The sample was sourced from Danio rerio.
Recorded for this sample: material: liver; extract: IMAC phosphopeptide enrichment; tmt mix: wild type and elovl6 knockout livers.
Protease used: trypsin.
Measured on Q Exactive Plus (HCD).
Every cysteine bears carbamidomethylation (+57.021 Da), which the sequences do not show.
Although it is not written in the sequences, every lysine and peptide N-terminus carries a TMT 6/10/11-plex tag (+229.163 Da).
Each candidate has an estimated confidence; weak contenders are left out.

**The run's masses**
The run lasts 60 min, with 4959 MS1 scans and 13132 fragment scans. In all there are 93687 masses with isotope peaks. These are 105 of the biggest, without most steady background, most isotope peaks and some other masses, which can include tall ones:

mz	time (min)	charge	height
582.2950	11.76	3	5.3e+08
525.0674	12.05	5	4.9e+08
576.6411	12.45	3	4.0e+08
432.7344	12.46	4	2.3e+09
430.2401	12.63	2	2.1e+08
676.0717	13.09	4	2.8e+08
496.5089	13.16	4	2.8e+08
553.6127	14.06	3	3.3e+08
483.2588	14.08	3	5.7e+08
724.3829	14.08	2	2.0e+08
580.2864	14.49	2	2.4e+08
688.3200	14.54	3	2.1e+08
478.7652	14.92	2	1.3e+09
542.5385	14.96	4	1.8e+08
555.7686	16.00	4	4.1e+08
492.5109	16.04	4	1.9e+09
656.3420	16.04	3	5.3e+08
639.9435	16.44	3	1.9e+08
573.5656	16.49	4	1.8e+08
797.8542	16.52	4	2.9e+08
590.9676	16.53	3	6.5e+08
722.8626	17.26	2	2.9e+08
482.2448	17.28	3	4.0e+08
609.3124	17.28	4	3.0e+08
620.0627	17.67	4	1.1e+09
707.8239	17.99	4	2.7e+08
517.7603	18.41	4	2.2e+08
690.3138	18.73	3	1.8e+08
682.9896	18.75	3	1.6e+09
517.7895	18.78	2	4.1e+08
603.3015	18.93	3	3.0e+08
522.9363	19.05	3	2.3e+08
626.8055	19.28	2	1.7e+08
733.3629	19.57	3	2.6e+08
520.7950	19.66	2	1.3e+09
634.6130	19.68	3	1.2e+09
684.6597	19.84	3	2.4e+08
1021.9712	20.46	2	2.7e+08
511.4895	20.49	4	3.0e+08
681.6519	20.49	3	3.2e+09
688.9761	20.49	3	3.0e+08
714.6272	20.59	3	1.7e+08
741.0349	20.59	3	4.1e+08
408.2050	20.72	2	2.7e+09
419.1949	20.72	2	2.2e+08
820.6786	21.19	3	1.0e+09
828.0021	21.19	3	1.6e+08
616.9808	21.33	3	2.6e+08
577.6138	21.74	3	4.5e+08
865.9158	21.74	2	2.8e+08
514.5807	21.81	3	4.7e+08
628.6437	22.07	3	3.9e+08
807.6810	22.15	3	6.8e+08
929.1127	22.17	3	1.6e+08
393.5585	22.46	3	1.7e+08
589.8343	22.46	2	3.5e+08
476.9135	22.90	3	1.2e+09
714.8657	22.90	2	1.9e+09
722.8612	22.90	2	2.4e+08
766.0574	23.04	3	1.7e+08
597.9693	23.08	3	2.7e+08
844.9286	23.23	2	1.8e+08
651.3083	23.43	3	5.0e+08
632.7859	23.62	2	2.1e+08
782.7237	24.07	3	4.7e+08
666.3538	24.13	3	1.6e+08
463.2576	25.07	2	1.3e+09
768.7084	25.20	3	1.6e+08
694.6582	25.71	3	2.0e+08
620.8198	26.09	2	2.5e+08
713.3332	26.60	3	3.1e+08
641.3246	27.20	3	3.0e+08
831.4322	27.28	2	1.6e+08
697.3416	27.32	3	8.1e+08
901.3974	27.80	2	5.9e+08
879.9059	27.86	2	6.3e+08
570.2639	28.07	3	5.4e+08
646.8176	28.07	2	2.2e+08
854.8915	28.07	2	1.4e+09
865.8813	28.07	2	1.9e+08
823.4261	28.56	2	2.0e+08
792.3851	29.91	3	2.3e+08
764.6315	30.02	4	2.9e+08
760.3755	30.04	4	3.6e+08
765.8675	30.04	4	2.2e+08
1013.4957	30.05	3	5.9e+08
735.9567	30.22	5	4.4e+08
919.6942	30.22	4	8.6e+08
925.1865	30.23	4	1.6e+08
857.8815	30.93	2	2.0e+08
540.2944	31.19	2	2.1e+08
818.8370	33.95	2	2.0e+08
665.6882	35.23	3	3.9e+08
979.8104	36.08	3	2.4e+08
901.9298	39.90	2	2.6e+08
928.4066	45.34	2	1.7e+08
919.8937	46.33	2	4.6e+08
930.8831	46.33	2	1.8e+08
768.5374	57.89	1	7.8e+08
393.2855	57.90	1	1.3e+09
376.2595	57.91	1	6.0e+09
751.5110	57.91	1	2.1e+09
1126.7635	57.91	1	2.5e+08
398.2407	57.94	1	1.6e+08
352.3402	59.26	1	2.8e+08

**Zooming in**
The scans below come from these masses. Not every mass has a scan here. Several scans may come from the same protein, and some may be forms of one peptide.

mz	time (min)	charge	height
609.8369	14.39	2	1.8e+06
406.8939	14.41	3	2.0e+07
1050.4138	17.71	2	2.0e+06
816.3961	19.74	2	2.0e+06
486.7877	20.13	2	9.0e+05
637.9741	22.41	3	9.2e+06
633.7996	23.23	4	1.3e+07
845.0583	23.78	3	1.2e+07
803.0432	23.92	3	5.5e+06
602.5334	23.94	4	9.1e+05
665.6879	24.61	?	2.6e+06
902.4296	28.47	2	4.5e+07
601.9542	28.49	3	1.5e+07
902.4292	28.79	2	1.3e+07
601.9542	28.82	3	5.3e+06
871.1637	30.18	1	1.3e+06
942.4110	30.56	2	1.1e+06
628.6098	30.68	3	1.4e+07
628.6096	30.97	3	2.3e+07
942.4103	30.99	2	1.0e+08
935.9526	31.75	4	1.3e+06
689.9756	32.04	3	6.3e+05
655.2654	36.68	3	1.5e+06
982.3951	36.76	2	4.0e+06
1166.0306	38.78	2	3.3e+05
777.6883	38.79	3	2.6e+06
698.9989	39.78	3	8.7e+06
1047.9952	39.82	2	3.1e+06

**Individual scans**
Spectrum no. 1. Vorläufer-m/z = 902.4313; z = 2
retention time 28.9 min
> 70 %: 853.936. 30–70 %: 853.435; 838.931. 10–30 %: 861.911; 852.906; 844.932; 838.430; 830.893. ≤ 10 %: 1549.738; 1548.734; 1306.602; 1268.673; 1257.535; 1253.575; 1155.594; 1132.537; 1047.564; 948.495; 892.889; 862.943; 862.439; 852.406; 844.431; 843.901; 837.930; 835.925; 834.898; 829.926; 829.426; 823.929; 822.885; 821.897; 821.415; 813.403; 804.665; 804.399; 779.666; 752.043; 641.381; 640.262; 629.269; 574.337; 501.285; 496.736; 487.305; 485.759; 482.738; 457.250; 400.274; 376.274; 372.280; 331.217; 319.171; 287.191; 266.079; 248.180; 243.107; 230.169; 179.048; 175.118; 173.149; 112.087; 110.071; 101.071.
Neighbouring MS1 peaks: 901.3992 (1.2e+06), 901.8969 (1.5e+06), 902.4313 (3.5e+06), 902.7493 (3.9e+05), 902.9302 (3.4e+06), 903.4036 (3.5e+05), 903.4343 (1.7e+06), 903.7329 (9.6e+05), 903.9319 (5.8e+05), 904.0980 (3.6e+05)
Rank 1: GISSPYNVS[Phospho]SGPSSR
Probability: 30%
Could also be: GISSPYNVSS[Phospho]GPSSR 30%; GISSPYNVSSGPSS[Phospho]R 20%; GISSPYNVSSGPS[Phospho]SR 20%
The site of the modification is ambiguous.
Source protein: Desmoplakin-A (dspa, A0A8M2BID5)
Assignments (first sequence):
112.087 → immonium R-NH3
175.118 → y1
230.169 → intact tag
287.191 → b1
372.280 → a2
400.274 → b2
487.305 → b3
574.337 → b4
853.435 → prec-H3PO4²⁺
853.936 → prec-H3PO4²⁺ M+1
948.495 → b7
1047.564 → b8
1132.537 → y11-H3PO4
1306.602 → y13-H3PO4

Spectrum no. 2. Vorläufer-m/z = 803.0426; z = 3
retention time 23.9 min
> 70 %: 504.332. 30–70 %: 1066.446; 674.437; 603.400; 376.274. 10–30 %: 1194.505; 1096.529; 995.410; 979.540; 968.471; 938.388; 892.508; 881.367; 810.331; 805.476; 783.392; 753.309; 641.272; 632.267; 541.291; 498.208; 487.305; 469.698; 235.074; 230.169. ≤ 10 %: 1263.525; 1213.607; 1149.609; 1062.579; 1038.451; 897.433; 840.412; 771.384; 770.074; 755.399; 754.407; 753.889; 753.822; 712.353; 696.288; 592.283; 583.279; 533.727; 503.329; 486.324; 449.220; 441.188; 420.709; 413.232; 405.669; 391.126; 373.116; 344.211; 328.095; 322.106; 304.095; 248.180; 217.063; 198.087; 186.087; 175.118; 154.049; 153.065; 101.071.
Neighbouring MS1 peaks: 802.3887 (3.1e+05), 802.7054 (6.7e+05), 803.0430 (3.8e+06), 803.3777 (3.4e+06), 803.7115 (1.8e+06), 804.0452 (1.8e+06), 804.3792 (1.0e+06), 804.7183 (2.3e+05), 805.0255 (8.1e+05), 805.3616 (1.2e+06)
Rank 1: NS[Phospho]QGGGAGGAQSM[Oxidation]SSMAVQK
Probability: 99%
Source protein: Desmoplakin-A (dspa, A0A8M2BID5)
Assignments:
101.071 → immonium Q
186.087 → internal QG
217.063 → internal SM[Oxidation]-H2O
230.169 → intact tag
235.074 → internal SM[Oxidation]
304.095 → internal SM[Oxidation]S-H2O
322.106 → internal SM[Oxidation]S
344.211 → b1
376.274 → y1
413.232 → b2-H3PO4
486.324 → y2-H2O
487.305 → y2-NH3
504.332 → y2
541.291 → b3-H3PO4
603.400 → y3
674.437 → y4
696.288 → b4
712.353 → b6-H3PO4
753.309 → b5
783.392 → b7-H3PO4
805.476 → y5
810.331 → b6
840.412 → b8-H3PO4
881.367 → b7
892.508 → y6
897.433 → b9-H3PO4
938.388 → b8
968.471 → b10-H3PO4
979.540 → y7
995.410 → b9
1038.451 → a10
1062.579 → y8-CH4SO
1066.446 → b10
1096.529 → b11-H3PO4
1149.609 → y9-CH4SO
1194.505 → b11
1213.607 → y9
1263.525 → b12-H2O

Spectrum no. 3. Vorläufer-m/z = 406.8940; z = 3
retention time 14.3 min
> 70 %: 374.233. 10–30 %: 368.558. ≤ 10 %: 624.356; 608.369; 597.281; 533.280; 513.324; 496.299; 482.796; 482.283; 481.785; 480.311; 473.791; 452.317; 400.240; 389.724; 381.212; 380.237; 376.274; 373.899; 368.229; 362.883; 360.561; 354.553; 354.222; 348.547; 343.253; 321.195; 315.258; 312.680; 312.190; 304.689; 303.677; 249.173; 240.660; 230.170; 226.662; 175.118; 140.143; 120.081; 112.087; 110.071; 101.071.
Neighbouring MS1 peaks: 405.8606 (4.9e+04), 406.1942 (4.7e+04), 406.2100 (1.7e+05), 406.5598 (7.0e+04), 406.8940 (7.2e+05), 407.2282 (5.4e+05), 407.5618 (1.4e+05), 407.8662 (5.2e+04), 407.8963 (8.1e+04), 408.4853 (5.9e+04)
Rank 1: LHQIS[Phospho]RR
Probability: 98%
Source protein: Desmoplakin-A (dspa, A0A8M2BID5)
Assignments:
101.071 → immonium Q
110.071 → immonium H
112.087 → immonium R-NH3
175.118 → y1
230.170 → intact tag
240.660 → b2²⁺
304.689 → b3²⁺
315.258 → a1
321.195 → y5-H3PO4²⁺
343.253 → b1
374.233 → prec-H3PO4³⁺
389.724 → y6-H3PO4²⁺
400.240 → y3-H3PO4
452.317 → a2
473.791 → b6-H3PO4²⁺
480.311 → b2
513.324 → y4-H3PO4
608.369 → b3

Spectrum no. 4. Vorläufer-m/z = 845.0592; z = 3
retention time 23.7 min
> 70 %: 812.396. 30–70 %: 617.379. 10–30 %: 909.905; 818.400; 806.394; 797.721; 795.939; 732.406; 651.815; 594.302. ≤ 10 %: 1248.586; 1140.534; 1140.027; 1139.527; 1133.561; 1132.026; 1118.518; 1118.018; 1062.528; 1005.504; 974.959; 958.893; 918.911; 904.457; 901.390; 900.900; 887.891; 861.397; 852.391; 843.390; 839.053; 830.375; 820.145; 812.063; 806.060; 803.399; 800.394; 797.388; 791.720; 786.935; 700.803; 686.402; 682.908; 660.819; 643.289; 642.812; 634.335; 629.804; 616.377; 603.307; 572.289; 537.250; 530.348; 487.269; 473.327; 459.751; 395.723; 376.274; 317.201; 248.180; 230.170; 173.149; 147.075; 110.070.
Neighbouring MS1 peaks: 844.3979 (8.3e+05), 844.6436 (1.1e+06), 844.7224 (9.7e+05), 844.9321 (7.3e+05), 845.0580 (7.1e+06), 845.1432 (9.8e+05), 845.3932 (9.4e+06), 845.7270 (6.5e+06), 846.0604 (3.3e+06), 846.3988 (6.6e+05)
Rank 1: STS[Phospho]FRQGPDDAGTGDN[Deamidated]SGPK
Probability: 90%
Source protein: Unconventional myosin-XVIIIa isoform X14 (myo18ab, A0AB32T3Q9)
Assignments:
230.170 → intact tag
317.201 → b1
376.274 → y1
395.723 → b5-H3PO4²⁺
459.751 → b6-H3PO4²⁺
473.327 → y2
487.269 → b3-H3PO4
530.348 → y3
537.250 → b7²⁺
594.302 → b9-H3PO4²⁺
617.379 → y4
634.335 → b4-H3PO4
643.289 → b9²⁺
651.815 → b10-H3PO4²⁺
700.803 → b10²⁺
732.406 → y5
812.396 → prec-H3PO4³⁺
839.053 → prec-H2O³⁺
852.391 → b15-H3PO4²⁺
904.457 → y7
909.905 → b16-H3PO4²⁺
958.893 → b16²⁺
974.959 → y17²⁺
1005.504 → y8
1062.528 → y9
1133.561 → y10
1248.586 → y11

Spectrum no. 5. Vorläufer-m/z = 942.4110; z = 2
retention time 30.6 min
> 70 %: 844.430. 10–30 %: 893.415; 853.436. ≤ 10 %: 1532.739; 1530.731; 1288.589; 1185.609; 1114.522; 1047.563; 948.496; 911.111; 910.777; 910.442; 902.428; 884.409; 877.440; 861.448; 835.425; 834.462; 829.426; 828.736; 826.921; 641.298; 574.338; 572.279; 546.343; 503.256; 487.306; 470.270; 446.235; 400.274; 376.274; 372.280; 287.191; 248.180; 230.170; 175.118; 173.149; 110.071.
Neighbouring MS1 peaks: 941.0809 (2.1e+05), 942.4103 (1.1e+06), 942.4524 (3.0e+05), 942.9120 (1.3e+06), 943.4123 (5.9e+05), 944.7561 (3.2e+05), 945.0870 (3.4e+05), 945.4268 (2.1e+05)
Rank 1: GISSPYNVS[Phospho]S[Phospho]GPSSR
Probability: 99%
Source protein: Desmoplakin-A (dspa, A0A8M2BID5)
Assignments:
175.118 → y1
230.170 → intact tag
287.191 → b1
372.280 → a2
400.274 → b2
446.235 → y4
487.306 → b3
503.256 → y5
546.343 → a4
572.279 → y6-H3PO4
574.338 → b4
893.415 → prec-H3PO4²⁺
948.496 → b7
1047.563 → b8

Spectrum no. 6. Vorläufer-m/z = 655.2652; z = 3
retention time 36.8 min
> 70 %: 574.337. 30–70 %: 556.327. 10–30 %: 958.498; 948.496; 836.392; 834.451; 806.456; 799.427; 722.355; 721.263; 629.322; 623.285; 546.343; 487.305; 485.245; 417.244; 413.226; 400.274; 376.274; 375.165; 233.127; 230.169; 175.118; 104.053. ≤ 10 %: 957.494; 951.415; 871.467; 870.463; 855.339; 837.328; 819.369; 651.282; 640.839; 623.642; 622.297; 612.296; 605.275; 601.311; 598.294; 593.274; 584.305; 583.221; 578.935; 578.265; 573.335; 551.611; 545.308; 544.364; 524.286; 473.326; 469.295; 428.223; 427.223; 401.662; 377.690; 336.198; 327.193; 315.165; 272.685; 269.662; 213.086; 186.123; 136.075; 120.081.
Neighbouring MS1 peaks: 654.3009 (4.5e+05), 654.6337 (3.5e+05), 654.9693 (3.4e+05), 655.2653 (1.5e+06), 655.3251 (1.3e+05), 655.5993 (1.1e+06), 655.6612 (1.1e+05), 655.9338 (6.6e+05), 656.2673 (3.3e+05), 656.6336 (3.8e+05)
Relative to scan 5, this peptide measures about 79.97 Da heavier. Recurring here: that scan's b2, b3, b4, b7 and y1. Moved by the same mass: that scan's y5 to 583.221.
Rank 1: GISSPYNVS[Phospho]S[Phospho]GPSS[Phospho]R
Probability: 55%
Could also be: GISSPYNVS[Phospho]S[Phospho]GPS[Phospho]SR 40%
The site of the modification is ambiguous.
Source protein: Desmoplakin-A (dspa, A0A8M2BID5)
Assignments (first sequence):
136.075 → immonium Y
175.118 → y1
230.169 → intact tag
375.165 → internal PYN
400.274 → b2
428.223 → y4-H3PO4
469.295 → b3-H2O
485.245 → y5-H3PO4
487.305 → b3
546.343 → a4
556.327 → b4-H2O
574.337 → b4
583.221 → y5
806.456 → a6
834.451 → b6
948.496 → b7

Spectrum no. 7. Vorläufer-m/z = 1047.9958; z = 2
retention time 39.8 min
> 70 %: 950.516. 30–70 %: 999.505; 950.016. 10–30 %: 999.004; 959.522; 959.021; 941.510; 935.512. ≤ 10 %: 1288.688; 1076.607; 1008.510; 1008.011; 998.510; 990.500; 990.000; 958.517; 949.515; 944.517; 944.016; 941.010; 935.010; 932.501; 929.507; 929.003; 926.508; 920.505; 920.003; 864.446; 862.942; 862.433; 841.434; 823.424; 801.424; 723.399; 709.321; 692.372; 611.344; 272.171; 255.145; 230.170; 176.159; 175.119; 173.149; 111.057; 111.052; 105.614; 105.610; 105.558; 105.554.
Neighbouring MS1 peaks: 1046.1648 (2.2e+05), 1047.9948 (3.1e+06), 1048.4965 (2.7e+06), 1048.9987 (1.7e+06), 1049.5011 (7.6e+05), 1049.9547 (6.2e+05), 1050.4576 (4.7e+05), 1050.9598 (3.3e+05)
Rank 1: S[Phospho]S[Phospho]SRPDLTAVGYSLPR
Probability: 35%
Could also be: S[Phospho]SS[Phospho]RPDLTAVGYSLPR 35%; SS[Phospho]S[Phospho]RPDLTAVGYSLPR 15%
The site of the modification is ambiguous.
Source protein: Desmoplakin-A (dspa, A0A8M2BID5)
Assignments (first sequence):
175.119 → y1
230.170 → intact tag
255.145 → y2-NH3
272.171 → y2
692.372 → y6
709.321 → b4-H3PO4
999.004 → prec-H3PO4²⁺
999.505 → prec-H3PO4²⁺ M+1
1076.607 → y10
1288.688 → y12

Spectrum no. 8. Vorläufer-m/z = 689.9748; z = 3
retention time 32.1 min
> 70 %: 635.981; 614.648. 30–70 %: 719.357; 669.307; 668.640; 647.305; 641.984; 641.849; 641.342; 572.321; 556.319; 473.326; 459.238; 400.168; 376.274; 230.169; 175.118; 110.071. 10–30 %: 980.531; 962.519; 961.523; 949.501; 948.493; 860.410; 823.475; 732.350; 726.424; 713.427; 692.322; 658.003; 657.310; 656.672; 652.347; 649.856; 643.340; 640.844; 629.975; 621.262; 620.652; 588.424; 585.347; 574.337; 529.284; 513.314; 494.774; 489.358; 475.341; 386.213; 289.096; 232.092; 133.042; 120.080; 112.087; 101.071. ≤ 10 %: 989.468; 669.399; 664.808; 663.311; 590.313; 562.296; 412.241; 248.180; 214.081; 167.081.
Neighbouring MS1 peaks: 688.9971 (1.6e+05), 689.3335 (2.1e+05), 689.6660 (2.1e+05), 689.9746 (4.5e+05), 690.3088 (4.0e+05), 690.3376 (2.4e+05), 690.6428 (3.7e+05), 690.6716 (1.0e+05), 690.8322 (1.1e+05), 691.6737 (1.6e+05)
Rank 1: MSAAELRS[Phospho]LDEM[Oxidation]SM[Oxidation]R
Probability: 70%
Source protein: Unconventional myosin-XVIIIa isoform X14 (myo18ab, A0AB32T3Q9), if the peptide is right
Assignments:
112.087 → immonium R-NH3
175.118 → y1
230.169 → intact tag
494.774 → b7²⁺
529.284 → b8-H3PO4²⁺
590.313 → b4
621.262 → y5-CH4SO
643.340 → b10-H3PO4²⁺
657.310 → prec-H3PO4³⁺
668.640 → prec-CH4SO³⁺
692.322 → b10²⁺
719.357 → b5

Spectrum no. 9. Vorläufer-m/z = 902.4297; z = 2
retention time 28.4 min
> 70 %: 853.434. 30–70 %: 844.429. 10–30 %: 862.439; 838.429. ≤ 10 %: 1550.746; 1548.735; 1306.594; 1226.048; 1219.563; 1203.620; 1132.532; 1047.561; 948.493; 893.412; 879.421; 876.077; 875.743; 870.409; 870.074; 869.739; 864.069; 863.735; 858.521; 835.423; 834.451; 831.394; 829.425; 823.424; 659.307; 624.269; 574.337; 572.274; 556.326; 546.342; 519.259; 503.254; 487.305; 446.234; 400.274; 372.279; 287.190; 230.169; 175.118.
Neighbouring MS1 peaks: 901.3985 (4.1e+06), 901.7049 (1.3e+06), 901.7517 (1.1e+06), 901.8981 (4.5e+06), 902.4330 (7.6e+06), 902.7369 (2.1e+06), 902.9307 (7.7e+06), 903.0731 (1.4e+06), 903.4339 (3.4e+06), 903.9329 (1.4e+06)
Compared with scan 5, the neutral mass is about 79.96 Da lighter. Shared peaks include that scan's b2, b3, b4, b7, b8, y1, y4 and y5.
Rank 1: GISSPYNVSS[Phospho]GPSSR
Probability: 85%
Could also be: GISSPYNVS[Phospho]SGPSSR 15%
The site of the modification is ambiguous.
Source protein: Desmoplakin-A (dspa, A0A8M2BID5)
Assignments (first sequence):
175.118 → y1
230.169 → intact tag
287.190 → b1
372.279 → a2
400.274 → b2
446.234 → y4
487.305 → b3
503.254 → y5
546.342 → a4
556.326 → b4-H2O
572.274 → y6-H3PO4
574.337 → b4
659.307 → y7-H3PO4
834.451 → b6
853.434 → prec-H3PO4²⁺
893.412 → prec-H2O²⁺
948.493 → b7
1047.561 → b8
1132.532 → y11-H3PO4
1203.620 → b10-H3PO4
1219.563 → y12-H3PO4
1306.594 → y13-H3PO4

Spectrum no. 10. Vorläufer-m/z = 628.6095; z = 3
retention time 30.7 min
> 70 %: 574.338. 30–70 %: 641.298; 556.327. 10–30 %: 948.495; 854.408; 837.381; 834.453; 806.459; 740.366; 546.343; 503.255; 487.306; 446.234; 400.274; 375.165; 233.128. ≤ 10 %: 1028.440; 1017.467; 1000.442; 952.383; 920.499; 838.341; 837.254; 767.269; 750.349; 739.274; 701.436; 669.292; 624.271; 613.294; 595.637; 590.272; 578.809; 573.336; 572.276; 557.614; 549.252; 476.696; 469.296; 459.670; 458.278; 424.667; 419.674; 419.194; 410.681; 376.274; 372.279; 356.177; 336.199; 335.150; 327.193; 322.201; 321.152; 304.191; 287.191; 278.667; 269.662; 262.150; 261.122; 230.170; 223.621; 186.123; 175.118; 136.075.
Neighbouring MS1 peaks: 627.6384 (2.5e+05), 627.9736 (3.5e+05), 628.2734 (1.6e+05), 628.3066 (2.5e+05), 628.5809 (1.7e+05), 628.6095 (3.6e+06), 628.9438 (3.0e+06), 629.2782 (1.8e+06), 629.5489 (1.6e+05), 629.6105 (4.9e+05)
The same neutral mass as scan 5, in a different charge state and at about the same time. The peaks in common include scan 5's b1, b2, b3, b4, b7, y1, y4 and y5.
Rank 1: GISSPYNVS[Phospho]S[Phospho]GPSSR
Probability: 99%
Source protein: Desmoplakin-A (dspa, A0A8M2BID5)
Assignments:
136.075 → immonium Y
175.118 → y1
223.621 → y4²⁺
230.170 → intact tag
233.128 → internal PY-CO
261.122 → internal PY
262.150 → y2
287.191 → b1
372.279 → a2
375.165 → internal PYN
400.274 → b2
419.674 → y8-H3PO4²⁺
446.234 → y4
469.296 → b3-H2O
476.696 → y9-H3PO4²⁺
487.306 → b3
503.255 → y5
546.343 → a4
556.327 → b4-H2O
572.276 → y6-H3PO4
574.338 → b4
739.274 → y7-H3PO4
806.459 → a6
834.453 → b6
837.254 → y7
838.341 → y8-H3PO4
920.499 → a7
948.495 → b7
952.383 → y9-H3PO4

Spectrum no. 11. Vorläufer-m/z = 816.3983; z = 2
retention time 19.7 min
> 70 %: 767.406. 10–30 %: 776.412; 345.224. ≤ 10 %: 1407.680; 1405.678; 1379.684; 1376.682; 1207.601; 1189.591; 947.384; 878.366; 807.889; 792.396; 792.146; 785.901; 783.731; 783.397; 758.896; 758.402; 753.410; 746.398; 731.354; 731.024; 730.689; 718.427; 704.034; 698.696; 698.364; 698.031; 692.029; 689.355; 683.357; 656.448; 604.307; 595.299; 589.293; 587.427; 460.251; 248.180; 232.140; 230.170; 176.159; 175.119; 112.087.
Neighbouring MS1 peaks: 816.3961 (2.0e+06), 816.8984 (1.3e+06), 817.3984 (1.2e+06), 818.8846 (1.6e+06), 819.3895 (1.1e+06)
Rank 1: KS[Phospho]CEEDIGR
Probability: 99%
Source protein: Disks large homolog 5a isoform X1 (dlg5a, A0AB32T3B5)
Assignments:
112.087 → immonium R-NH3
175.119 → y1
230.170 → intact tag
232.140 → y2
345.224 → y3
460.251 → y4
587.427 → b1
589.293 → y5
595.299 → b6-H3PO4²⁺
656.448 → b2-H3PO4
767.406 → prec-H3PO4²⁺
807.889 → prec-NH3²⁺
878.366 → y7
947.384 → y8-H3PO4
1189.591 → b6-H3PO4

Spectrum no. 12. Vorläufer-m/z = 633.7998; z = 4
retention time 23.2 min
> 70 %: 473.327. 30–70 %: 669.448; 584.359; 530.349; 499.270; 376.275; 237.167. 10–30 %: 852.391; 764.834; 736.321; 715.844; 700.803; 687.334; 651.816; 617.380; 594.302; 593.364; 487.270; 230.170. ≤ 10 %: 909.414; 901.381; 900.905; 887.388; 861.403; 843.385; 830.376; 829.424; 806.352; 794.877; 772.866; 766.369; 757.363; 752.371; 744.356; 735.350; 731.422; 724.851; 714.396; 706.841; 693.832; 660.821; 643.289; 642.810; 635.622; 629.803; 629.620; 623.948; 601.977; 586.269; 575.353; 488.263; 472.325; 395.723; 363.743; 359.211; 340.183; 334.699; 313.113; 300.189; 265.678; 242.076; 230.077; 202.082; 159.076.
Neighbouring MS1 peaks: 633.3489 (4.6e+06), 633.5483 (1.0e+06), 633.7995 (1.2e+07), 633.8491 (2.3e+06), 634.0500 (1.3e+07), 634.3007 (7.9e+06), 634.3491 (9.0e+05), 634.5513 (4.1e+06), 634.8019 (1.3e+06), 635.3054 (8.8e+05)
Compared with scan 4, this peptide measures about 0.99 Da lighter. Shared peaks include scan 4's b9²⁺, b10²⁺, y1, y2, y3 and y4. Shifted by that mass: scan 4's y5 to 731.422.
Rank 1: S[Phospho]TSFRQGPDDAGTGDNSGPK
Probability: 60%
Could also be: STS[Phospho]FRQGPDDAGTGDNSGPK 25%; ST[Phospho]SFRQGPDDAGTGDNSGPK 15%
The site of the modification is ambiguous.
Source protein: Unconventional myosin-XVIIIa isoform X14 (myo18ab, A0AB32T3Q9)
Assignments (first sequence):
159.076 → internal GT
202.082 → internal NS
230.077 → internal DN
230.170 → intact tag
237.167 → y2²⁺
265.678 → y3²⁺
300.189 → y4-H2O²⁺
376.275 → y1
395.723 → b5-H3PO4²⁺
473.327 → y2
487.270 → b3-H3PO4
488.263 → b7-H3PO4²⁺
530.349 → y3
594.302 → b9-H3PO4²⁺
617.380 → y4
643.289 → b9²⁺
651.816 → b10-H3PO4²⁺
687.334 → b11-H3PO4²⁺
700.803 → b10²⁺
714.396 → y5-NH3
715.844 → b12-H3PO4²⁺
731.422 → y5
736.321 → b11²⁺
764.834 → b12²⁺
766.369 → b13-H3PO4²⁺
794.877 → b14-H3PO4²⁺
806.352 → b13-H2O²⁺
829.424 → y6-NH3
852.391 → b15-H3PO4²⁺
901.381 → b15²⁺
909.414 → b16-H3PO4²⁺

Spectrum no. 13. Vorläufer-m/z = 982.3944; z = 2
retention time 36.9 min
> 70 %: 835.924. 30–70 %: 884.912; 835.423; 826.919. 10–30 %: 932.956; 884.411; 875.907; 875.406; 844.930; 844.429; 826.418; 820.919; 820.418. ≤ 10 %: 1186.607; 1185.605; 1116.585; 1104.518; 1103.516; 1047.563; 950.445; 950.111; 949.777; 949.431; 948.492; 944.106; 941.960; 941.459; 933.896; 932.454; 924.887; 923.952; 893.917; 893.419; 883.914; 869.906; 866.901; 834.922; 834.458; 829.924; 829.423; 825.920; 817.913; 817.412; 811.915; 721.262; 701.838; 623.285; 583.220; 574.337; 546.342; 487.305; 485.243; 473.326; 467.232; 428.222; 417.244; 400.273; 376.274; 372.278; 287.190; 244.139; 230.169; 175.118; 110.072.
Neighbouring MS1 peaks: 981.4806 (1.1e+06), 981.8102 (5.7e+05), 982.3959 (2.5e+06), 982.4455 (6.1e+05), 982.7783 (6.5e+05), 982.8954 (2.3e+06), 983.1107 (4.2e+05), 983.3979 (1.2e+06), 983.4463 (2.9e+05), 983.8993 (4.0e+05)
Relative to scan 5, this peptide measures about 79.97 Da heavier. Recurring here: that scan's b1, b2, b3, b4, b7, b8 and y1. Moved by the same mass: scan 5's y5 to 583.220.
Rank 1: GISSPYNVS[Phospho]S[Phospho]GPSS[Phospho]R
Probability: 80%
Could also be: GISSPYNVS[Phospho]S[Phospho]GPS[Phospho]SR 10%
The site of the modification is ambiguous.
Source protein: Desmoplakin-A (dspa, A0A8M2BID5)
Assignments (first sequence):
175.118 → y1
230.169 → intact tag
244.139 → y2-H3PO4
287.190 → b1
372.278 → a2
400.273 → b2
428.222 → y4-H3PO4
485.243 → y5-H3PO4
487.305 → b3
546.342 → a4
574.337 → b4
583.220 → y5
834.458 → b6
948.492 → b7
1047.563 → b8
1116.585 → b9-H3PO4

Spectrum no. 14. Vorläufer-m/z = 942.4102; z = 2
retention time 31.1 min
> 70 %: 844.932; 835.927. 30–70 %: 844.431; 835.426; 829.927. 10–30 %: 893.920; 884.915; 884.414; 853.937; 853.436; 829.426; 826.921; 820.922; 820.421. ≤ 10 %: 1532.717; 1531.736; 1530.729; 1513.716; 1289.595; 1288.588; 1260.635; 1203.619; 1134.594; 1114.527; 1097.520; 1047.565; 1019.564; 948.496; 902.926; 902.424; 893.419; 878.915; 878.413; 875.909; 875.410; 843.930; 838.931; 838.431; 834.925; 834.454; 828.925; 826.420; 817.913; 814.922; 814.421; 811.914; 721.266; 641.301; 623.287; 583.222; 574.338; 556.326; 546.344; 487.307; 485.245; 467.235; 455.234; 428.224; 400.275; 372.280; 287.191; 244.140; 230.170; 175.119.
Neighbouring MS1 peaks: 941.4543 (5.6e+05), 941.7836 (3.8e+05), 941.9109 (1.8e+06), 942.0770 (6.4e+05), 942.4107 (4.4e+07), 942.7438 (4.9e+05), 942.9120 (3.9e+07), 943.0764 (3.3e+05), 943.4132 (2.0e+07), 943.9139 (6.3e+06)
The same neutral mass as scan 10, at another charge and at about the same time. A modification may sit on another residue here, which would move the fragments between the two sites. Shared peaks include that scan's b1, b2, b3, b4, b6, b7 and y1.
Rank 1: GISSPYNVSS[Phospho]GPSS[Phospho]R
Probability: 75%
Could also be: GISSPYNVSS[Phospho]GPS[Phospho]SR 15%
The site of the modification is ambiguous.
Source protein: Desmoplakin-A (dspa, A0A8M2BID5)
Assignments (first sequence):
175.119 → y1
230.170 → intact tag
244.140 → y2-H3PO4
287.191 → b1
372.280 → a2
400.275 → b2
428.224 → y4-H3PO4
485.245 → y5-H3PO4
487.307 → b3
546.344 → a4
556.326 → b4-H2O
574.338 → b4
583.222 → y5
834.454 → b6
893.419 → prec-H3PO4²⁺
948.496 → b7
1019.564 → a8
1047.565 → b8
1134.594 → b9
1203.619 → b10-H3PO4
1260.635 → b11-H3PO4

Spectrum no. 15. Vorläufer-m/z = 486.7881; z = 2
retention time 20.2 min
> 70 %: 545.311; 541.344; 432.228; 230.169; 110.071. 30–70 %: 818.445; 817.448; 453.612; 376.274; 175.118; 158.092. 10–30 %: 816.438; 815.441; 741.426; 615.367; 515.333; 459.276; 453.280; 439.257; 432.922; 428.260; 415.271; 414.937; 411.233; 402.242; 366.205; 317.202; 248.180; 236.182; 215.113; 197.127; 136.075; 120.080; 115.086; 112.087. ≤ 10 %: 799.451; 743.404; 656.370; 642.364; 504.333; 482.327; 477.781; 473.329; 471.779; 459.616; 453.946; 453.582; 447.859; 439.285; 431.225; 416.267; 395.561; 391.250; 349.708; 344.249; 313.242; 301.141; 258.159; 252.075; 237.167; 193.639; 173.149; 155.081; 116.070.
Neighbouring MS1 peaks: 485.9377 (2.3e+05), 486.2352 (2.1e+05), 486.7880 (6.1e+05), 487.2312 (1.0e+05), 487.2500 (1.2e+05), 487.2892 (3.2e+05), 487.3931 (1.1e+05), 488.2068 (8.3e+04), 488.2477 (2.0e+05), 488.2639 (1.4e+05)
Rank 1: SDIPVGR
Probability: 99%
Source protein: Uncharacterized protein rbm6 isoform X1 (rbm6, A0A8M2BDH1)
Assignments:
112.087 → immonium R-NH3
158.092 → y1-NH3
175.118 → y1
215.113 → y2-NH3
230.169 → intact tag
317.202 → b1
411.233 → y4-NH3
428.260 → y4
432.228 → b2
477.781 → prec-H2O²⁺
541.344 → y5
545.311 → b3
642.364 → b4
656.370 → y6
741.426 → b5

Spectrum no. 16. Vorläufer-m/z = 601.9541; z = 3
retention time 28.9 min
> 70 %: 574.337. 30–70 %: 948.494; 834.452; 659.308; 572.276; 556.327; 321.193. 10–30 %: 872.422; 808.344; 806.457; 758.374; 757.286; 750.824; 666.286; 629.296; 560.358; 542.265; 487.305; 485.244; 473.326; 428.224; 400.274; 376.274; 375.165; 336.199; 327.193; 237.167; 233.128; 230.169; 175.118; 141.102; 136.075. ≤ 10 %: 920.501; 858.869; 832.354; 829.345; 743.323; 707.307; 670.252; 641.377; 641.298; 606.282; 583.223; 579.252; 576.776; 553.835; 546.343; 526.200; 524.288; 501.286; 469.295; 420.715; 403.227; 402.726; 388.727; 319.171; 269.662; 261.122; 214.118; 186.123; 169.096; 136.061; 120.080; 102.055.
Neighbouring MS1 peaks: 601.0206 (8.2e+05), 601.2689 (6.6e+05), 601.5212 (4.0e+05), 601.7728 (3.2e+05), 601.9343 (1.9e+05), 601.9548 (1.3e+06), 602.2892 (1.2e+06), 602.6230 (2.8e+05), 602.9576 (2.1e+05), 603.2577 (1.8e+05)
Same neutral mass as scan 9, in a different charge state. A modification may sit on another residue here, which would move the fragments between the two sites. Shared peaks include that scan's b2, b3, b4, b6, b7 and y1.
Rank 1: GISSPYNVSSGPSS[Phospho]R
Probability: 75%
Could also be: GISSPYNVSSGPS[Phospho]SR 25%
The site of the modification is ambiguous.
Source protein: Desmoplakin-A (dspa, A0A8M2BID5)
Assignments (first sequence):
136.075 → immonium Y
175.118 → y1
186.123 → internal NV-CO
214.118 → internal NV
230.169 → intact tag
233.128 → internal PY-CO
261.122 → internal PY
375.165 → internal PYN
400.274 → b2
428.224 → y4-H3PO4
469.295 → b3-H2O
485.244 → y5-H3PO4
487.305 → b3
526.200 → y4
546.343 → a4
556.327 → b4-H2O
572.276 → y6-H3PO4
574.337 → b4
583.223 → y5
659.308 → y7-H3PO4
670.252 → y6
750.824 → y14-NH3²⁺
757.286 → y7
758.374 → y8-H3PO4
806.457 → a6
834.452 → b6
872.422 → y9-H3PO4
920.501 → a7
948.494 → b7

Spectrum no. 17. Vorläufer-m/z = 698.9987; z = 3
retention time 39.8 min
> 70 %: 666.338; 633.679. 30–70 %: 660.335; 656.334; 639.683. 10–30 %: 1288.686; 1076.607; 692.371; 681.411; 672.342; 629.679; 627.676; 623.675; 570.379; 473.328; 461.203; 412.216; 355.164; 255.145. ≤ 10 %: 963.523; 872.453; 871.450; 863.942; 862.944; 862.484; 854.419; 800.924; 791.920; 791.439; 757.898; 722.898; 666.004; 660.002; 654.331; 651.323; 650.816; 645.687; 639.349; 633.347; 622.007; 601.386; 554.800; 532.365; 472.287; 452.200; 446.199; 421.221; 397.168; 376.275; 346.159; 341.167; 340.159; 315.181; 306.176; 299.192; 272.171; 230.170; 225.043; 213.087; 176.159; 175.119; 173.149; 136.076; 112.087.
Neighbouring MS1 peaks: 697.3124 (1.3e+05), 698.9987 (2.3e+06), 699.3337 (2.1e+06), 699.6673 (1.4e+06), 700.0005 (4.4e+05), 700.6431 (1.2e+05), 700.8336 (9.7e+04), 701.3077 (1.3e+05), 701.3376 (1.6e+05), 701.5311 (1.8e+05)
Rank 1: S[Phospho]SS[Phospho]RPDLTAVGYSLPR
Probability: 55%
Could also be: S[Phospho]S[Phospho]SRPDLTAVGYSLPR 40%
The site of the modification is ambiguous.
Source protein: Desmoplakin-A (dspa, A0A8M2BID5)
Assignments (first sequence):
112.087 → immonium R-NH3
136.076 → immonium Y
175.119 → y1
230.170 → intact tag
255.145 → y2-NH3
272.171 → y2
355.164 → b4-H3PO4²⁺
397.168 → b1
461.203 → b6-H3PO4²⁺
472.287 → y4
666.338 → prec-H3PO4³⁺
692.371 → y6
722.898 → y13²⁺
791.439 → y7
800.924 → y15-H3PO4²⁺
862.484 → y8
963.523 → y9
1076.607 → y10
1288.686 → y12

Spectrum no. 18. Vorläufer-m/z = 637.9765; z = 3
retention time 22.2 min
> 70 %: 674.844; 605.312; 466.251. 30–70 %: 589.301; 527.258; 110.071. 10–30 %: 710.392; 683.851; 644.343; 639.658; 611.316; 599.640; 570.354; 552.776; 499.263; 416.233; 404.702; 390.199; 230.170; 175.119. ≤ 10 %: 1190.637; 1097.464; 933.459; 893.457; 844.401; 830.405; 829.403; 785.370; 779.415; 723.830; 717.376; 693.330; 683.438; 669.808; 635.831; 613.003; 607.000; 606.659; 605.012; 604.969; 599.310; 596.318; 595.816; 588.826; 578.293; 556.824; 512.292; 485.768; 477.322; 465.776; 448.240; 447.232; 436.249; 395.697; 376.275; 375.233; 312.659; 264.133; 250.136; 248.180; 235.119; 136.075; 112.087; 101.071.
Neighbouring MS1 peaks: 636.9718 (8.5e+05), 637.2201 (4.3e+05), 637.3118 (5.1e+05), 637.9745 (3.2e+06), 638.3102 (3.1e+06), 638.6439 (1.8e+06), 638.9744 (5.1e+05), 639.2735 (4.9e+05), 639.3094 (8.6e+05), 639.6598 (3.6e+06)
Rank 1: CHPPSLNS[Phospho]PTHSLR
Probability: 99%
Source protein: 85/88 kDa calcium-independent phospholipase A2 isoform X1 (pla2g6, A0AC58IDZ9)
Assignments:
110.071 → immonium H
112.087 → immonium R-NH3
175.119 → y1
230.170 → intact tag
235.119 → internal HP
264.133 → b2²⁺
312.659 → b3²⁺
375.233 → y3
390.199 → b1
395.697 → b5-H2O²⁺
404.702 → b5²⁺
447.232 → y8-H3PO4²⁺
499.263 → a2
512.292 → y4
527.258 → b2
552.776 → b8-H3PO4²⁺
595.816 → y11-H3PO4²⁺
596.318 → a3
605.312 → prec-H3PO4³⁺
644.343 → y12-H3PO4²⁺
693.330 → y12²⁺
710.392 → y6
779.415 → y7-H3PO4
893.457 → y8-H3PO4

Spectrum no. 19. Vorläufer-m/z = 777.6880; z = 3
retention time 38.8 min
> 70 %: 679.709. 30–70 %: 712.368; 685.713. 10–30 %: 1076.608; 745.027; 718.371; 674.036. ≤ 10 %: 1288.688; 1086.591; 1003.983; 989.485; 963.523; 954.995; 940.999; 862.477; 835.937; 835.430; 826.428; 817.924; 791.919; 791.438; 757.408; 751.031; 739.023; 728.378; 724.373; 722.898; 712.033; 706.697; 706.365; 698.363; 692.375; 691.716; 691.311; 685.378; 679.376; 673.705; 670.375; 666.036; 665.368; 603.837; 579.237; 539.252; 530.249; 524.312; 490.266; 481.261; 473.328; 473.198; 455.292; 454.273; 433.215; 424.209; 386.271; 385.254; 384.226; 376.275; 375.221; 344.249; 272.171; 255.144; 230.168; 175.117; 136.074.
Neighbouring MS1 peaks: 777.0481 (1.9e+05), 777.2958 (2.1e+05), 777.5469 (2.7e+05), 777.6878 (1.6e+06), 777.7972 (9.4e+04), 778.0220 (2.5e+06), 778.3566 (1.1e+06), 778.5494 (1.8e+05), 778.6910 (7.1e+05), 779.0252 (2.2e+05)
Rank 1: RS[Phospho]S[Phospho]S[Phospho]RPDLTAVGYSLPR
Probability: 99%
Source protein: Desmoplakin-A (dspa, A0A8M2BID5)
Assignments:
136.074 → immonium Y
175.117 → y1
230.168 → intact tag
255.144 → y2-NH3
272.171 → y2
385.254 → y3
386.271 → b1
454.273 → y4-H2O
455.292 → b2-H3PO4
473.198 → b5-H3PO4²⁺
579.237 → b7-H3PO4²⁺
692.375 → y6
722.898 → y13²⁺
745.027 → prec-H3PO4³⁺
757.408 → y14-H3PO4²⁺
791.438 → y7
862.477 → y8
963.523 → y9
1076.608 → y10
1288.688 → y12

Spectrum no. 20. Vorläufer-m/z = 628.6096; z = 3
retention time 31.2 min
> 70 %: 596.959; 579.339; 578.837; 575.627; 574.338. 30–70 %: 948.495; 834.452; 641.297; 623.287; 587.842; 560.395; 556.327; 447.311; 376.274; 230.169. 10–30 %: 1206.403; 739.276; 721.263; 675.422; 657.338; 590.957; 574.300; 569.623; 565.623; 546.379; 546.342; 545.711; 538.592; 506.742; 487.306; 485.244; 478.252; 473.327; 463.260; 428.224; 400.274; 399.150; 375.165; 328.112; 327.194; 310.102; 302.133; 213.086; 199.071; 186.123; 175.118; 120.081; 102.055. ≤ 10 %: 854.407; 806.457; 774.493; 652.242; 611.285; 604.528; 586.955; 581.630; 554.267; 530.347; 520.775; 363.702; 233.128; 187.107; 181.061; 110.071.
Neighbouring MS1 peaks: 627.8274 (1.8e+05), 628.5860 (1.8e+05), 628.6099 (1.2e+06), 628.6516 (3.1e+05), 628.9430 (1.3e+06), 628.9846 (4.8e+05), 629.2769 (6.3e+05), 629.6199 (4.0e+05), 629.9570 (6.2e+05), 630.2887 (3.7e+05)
Rank 1: GISSPYNVSS[Phospho]GPSS[Phospho]R
Probability: 45%
Could also be: GISSPYNVSS[Phospho]GPS[Phospho]SR 35%; GISSPYNVS[Phospho]SGPSS[Phospho]R 10%; GISSPYNVS[Phospho]SGPS[Phospho]SR 5%
The site of the modification is ambiguous.
Source protein: Desmoplakin-A (dspa, A0A8M2BID5)
Assignments (first sequence):
175.118 → y1
230.169 → intact tag
375.165 → internal PYN
400.274 → b2
428.224 → y4-H3PO4
485.244 → y5-H3PO4
487.306 → b3
546.342 → a4
556.327 → b4-H2O
574.338 → b4
652.242 → y6-H3PO4
739.276 → y7-H3PO4
806.457 → a6
834.452 → b6
948.495 → b7

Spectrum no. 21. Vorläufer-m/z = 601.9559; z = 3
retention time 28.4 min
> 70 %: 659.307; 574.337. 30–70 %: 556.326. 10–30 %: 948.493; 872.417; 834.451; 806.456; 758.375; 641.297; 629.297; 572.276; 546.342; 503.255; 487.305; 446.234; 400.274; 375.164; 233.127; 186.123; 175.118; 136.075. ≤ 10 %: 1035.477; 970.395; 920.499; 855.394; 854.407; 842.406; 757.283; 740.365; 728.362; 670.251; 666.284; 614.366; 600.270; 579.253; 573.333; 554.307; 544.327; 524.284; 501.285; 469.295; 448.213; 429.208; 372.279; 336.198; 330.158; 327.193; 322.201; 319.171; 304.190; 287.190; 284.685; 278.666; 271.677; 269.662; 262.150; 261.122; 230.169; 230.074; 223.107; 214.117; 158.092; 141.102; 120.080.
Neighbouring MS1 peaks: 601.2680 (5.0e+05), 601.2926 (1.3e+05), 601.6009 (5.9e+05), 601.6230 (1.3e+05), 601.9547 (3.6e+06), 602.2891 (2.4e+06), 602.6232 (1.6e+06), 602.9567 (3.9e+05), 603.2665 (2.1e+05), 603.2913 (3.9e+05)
The same neutral mass as scan 9, in a different charge state and at about the same time. The peaks in common include that scan's b2, b3, b4, b6, b7, y1, y4 and y5.
Rank 1: GISSPYNVSS[Phospho]GPSSR
Probability: 99%
Source protein: Desmoplakin-A (dspa, A0A8M2BID5)
Assignments:
136.075 → immonium Y
158.092 → y1-NH3
175.118 → y1
186.123 → internal NV-CO
214.117 → internal NV
230.169 → intact tag
233.127 → internal PY-CO
261.122 → internal PY
262.150 → y2
287.190 → b1
330.158 → y7-H3PO4²⁺
372.279 → a2
375.164 → internal PYN
400.274 → b2
429.208 → y4-NH3
446.234 → y4
469.295 → b3-H2O
487.305 → b3
503.255 → y5
546.342 → a4
556.326 → b4-H2O
572.276 → y6-H3PO4
574.337 → b4
659.307 → y7-H3PO4
670.251 → y6
757.283 → y7
758.375 → y8-H3PO4
806.456 → a6
834.451 → b6
872.417 → y9-H3PO4
920.499 → a7
948.493 → b7
970.395 → y9
1035.477 → y10-H3PO4

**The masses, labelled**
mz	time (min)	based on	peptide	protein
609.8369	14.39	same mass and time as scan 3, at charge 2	LHQIS[Phospho]RR	dspa
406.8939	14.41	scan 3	LHQIS[Phospho]RR	dspa
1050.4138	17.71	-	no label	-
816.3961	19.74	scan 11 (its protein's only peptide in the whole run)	KS[Phospho]CEEDIGR	dlg5a (rests on one peptide)
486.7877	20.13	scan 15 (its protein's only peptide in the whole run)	SDIPVGR	rbm6 (rests on one peptide)
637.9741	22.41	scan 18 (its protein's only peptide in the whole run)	CHPPSLNS[Phospho]PTHSLR	pla2g6 (rests on one peptide)
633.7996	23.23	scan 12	S[Phospho]TSFRQGPDDAGTGDNSGPK (site uncertain)	myo18ab
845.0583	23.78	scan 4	STS[Phospho]FRQGPDDAGTGDN[Deamidated]SGPK	myo18ab
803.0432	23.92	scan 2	NS[Phospho]QGGGAGGAQSM[Oxidation]SSMAVQK	dspa
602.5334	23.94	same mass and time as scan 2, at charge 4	NS[Phospho]QGGGAGGAQSM[Oxidation]SSMAVQK	dspa
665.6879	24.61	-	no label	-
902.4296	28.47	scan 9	GISSPYNVSS[Phospho]GPSSR (site uncertain)	dspa
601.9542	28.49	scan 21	GISSPYNVSS[Phospho]GPSSR	dspa
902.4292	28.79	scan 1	GISSPYNVS[Phospho]SGPSSR (site uncertain)	dspa
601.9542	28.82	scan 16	GISSPYNVSSGPSS[Phospho]R (site uncertain)	dspa
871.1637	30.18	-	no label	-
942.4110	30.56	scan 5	GISSPYNVS[Phospho]S[Phospho]GPSSR	dspa
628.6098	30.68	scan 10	GISSPYNVS[Phospho]S[Phospho]GPSSR	dspa
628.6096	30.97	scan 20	GISSPYNVSS[Phospho]GPSS[Phospho]R (site uncertain)	dspa
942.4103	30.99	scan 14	GISSPYNVSS[Phospho]GPSS[Phospho]R (site uncertain)	dspa
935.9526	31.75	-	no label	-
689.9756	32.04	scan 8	MSAAELRS[Phospho]LDEM[Oxidation]SM[Oxidation]R (uncertain)	myo18ab, if the peptide is right
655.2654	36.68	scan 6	GISSPYNVS[Phospho]S[Phospho]GPSS[Phospho]R (site uncertain)	dspa
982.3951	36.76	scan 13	GISSPYNVS[Phospho]S[Phospho]GPSS[Phospho]R (site uncertain)	dspa
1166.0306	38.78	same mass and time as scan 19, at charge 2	RS[Phospho]S[Phospho]S[Phospho]RPDLTAVGYSLPR	dspa
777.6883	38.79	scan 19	RS[Phospho]S[Phospho]S[Phospho]RPDLTAVGYSLPR	dspa
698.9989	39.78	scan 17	S[Phospho]SS[Phospho]RPDLTAVGYSLPR (site uncertain)	dspa
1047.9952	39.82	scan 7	S[Phospho]S[Phospho]SRPDLTAVGYSLPR (site uncertain)	dspa

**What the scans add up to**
- Scans 1, 2, 3, 5, 6, 7, 9, 10, 13, 14, 16, 17, 19, 20 and 21: 5 peptides of Desmoplakin-A (dspa, A0A8M2BID5). These scans cover residues 10-32, 64-83 and 2009-2023 of its 2059 residues.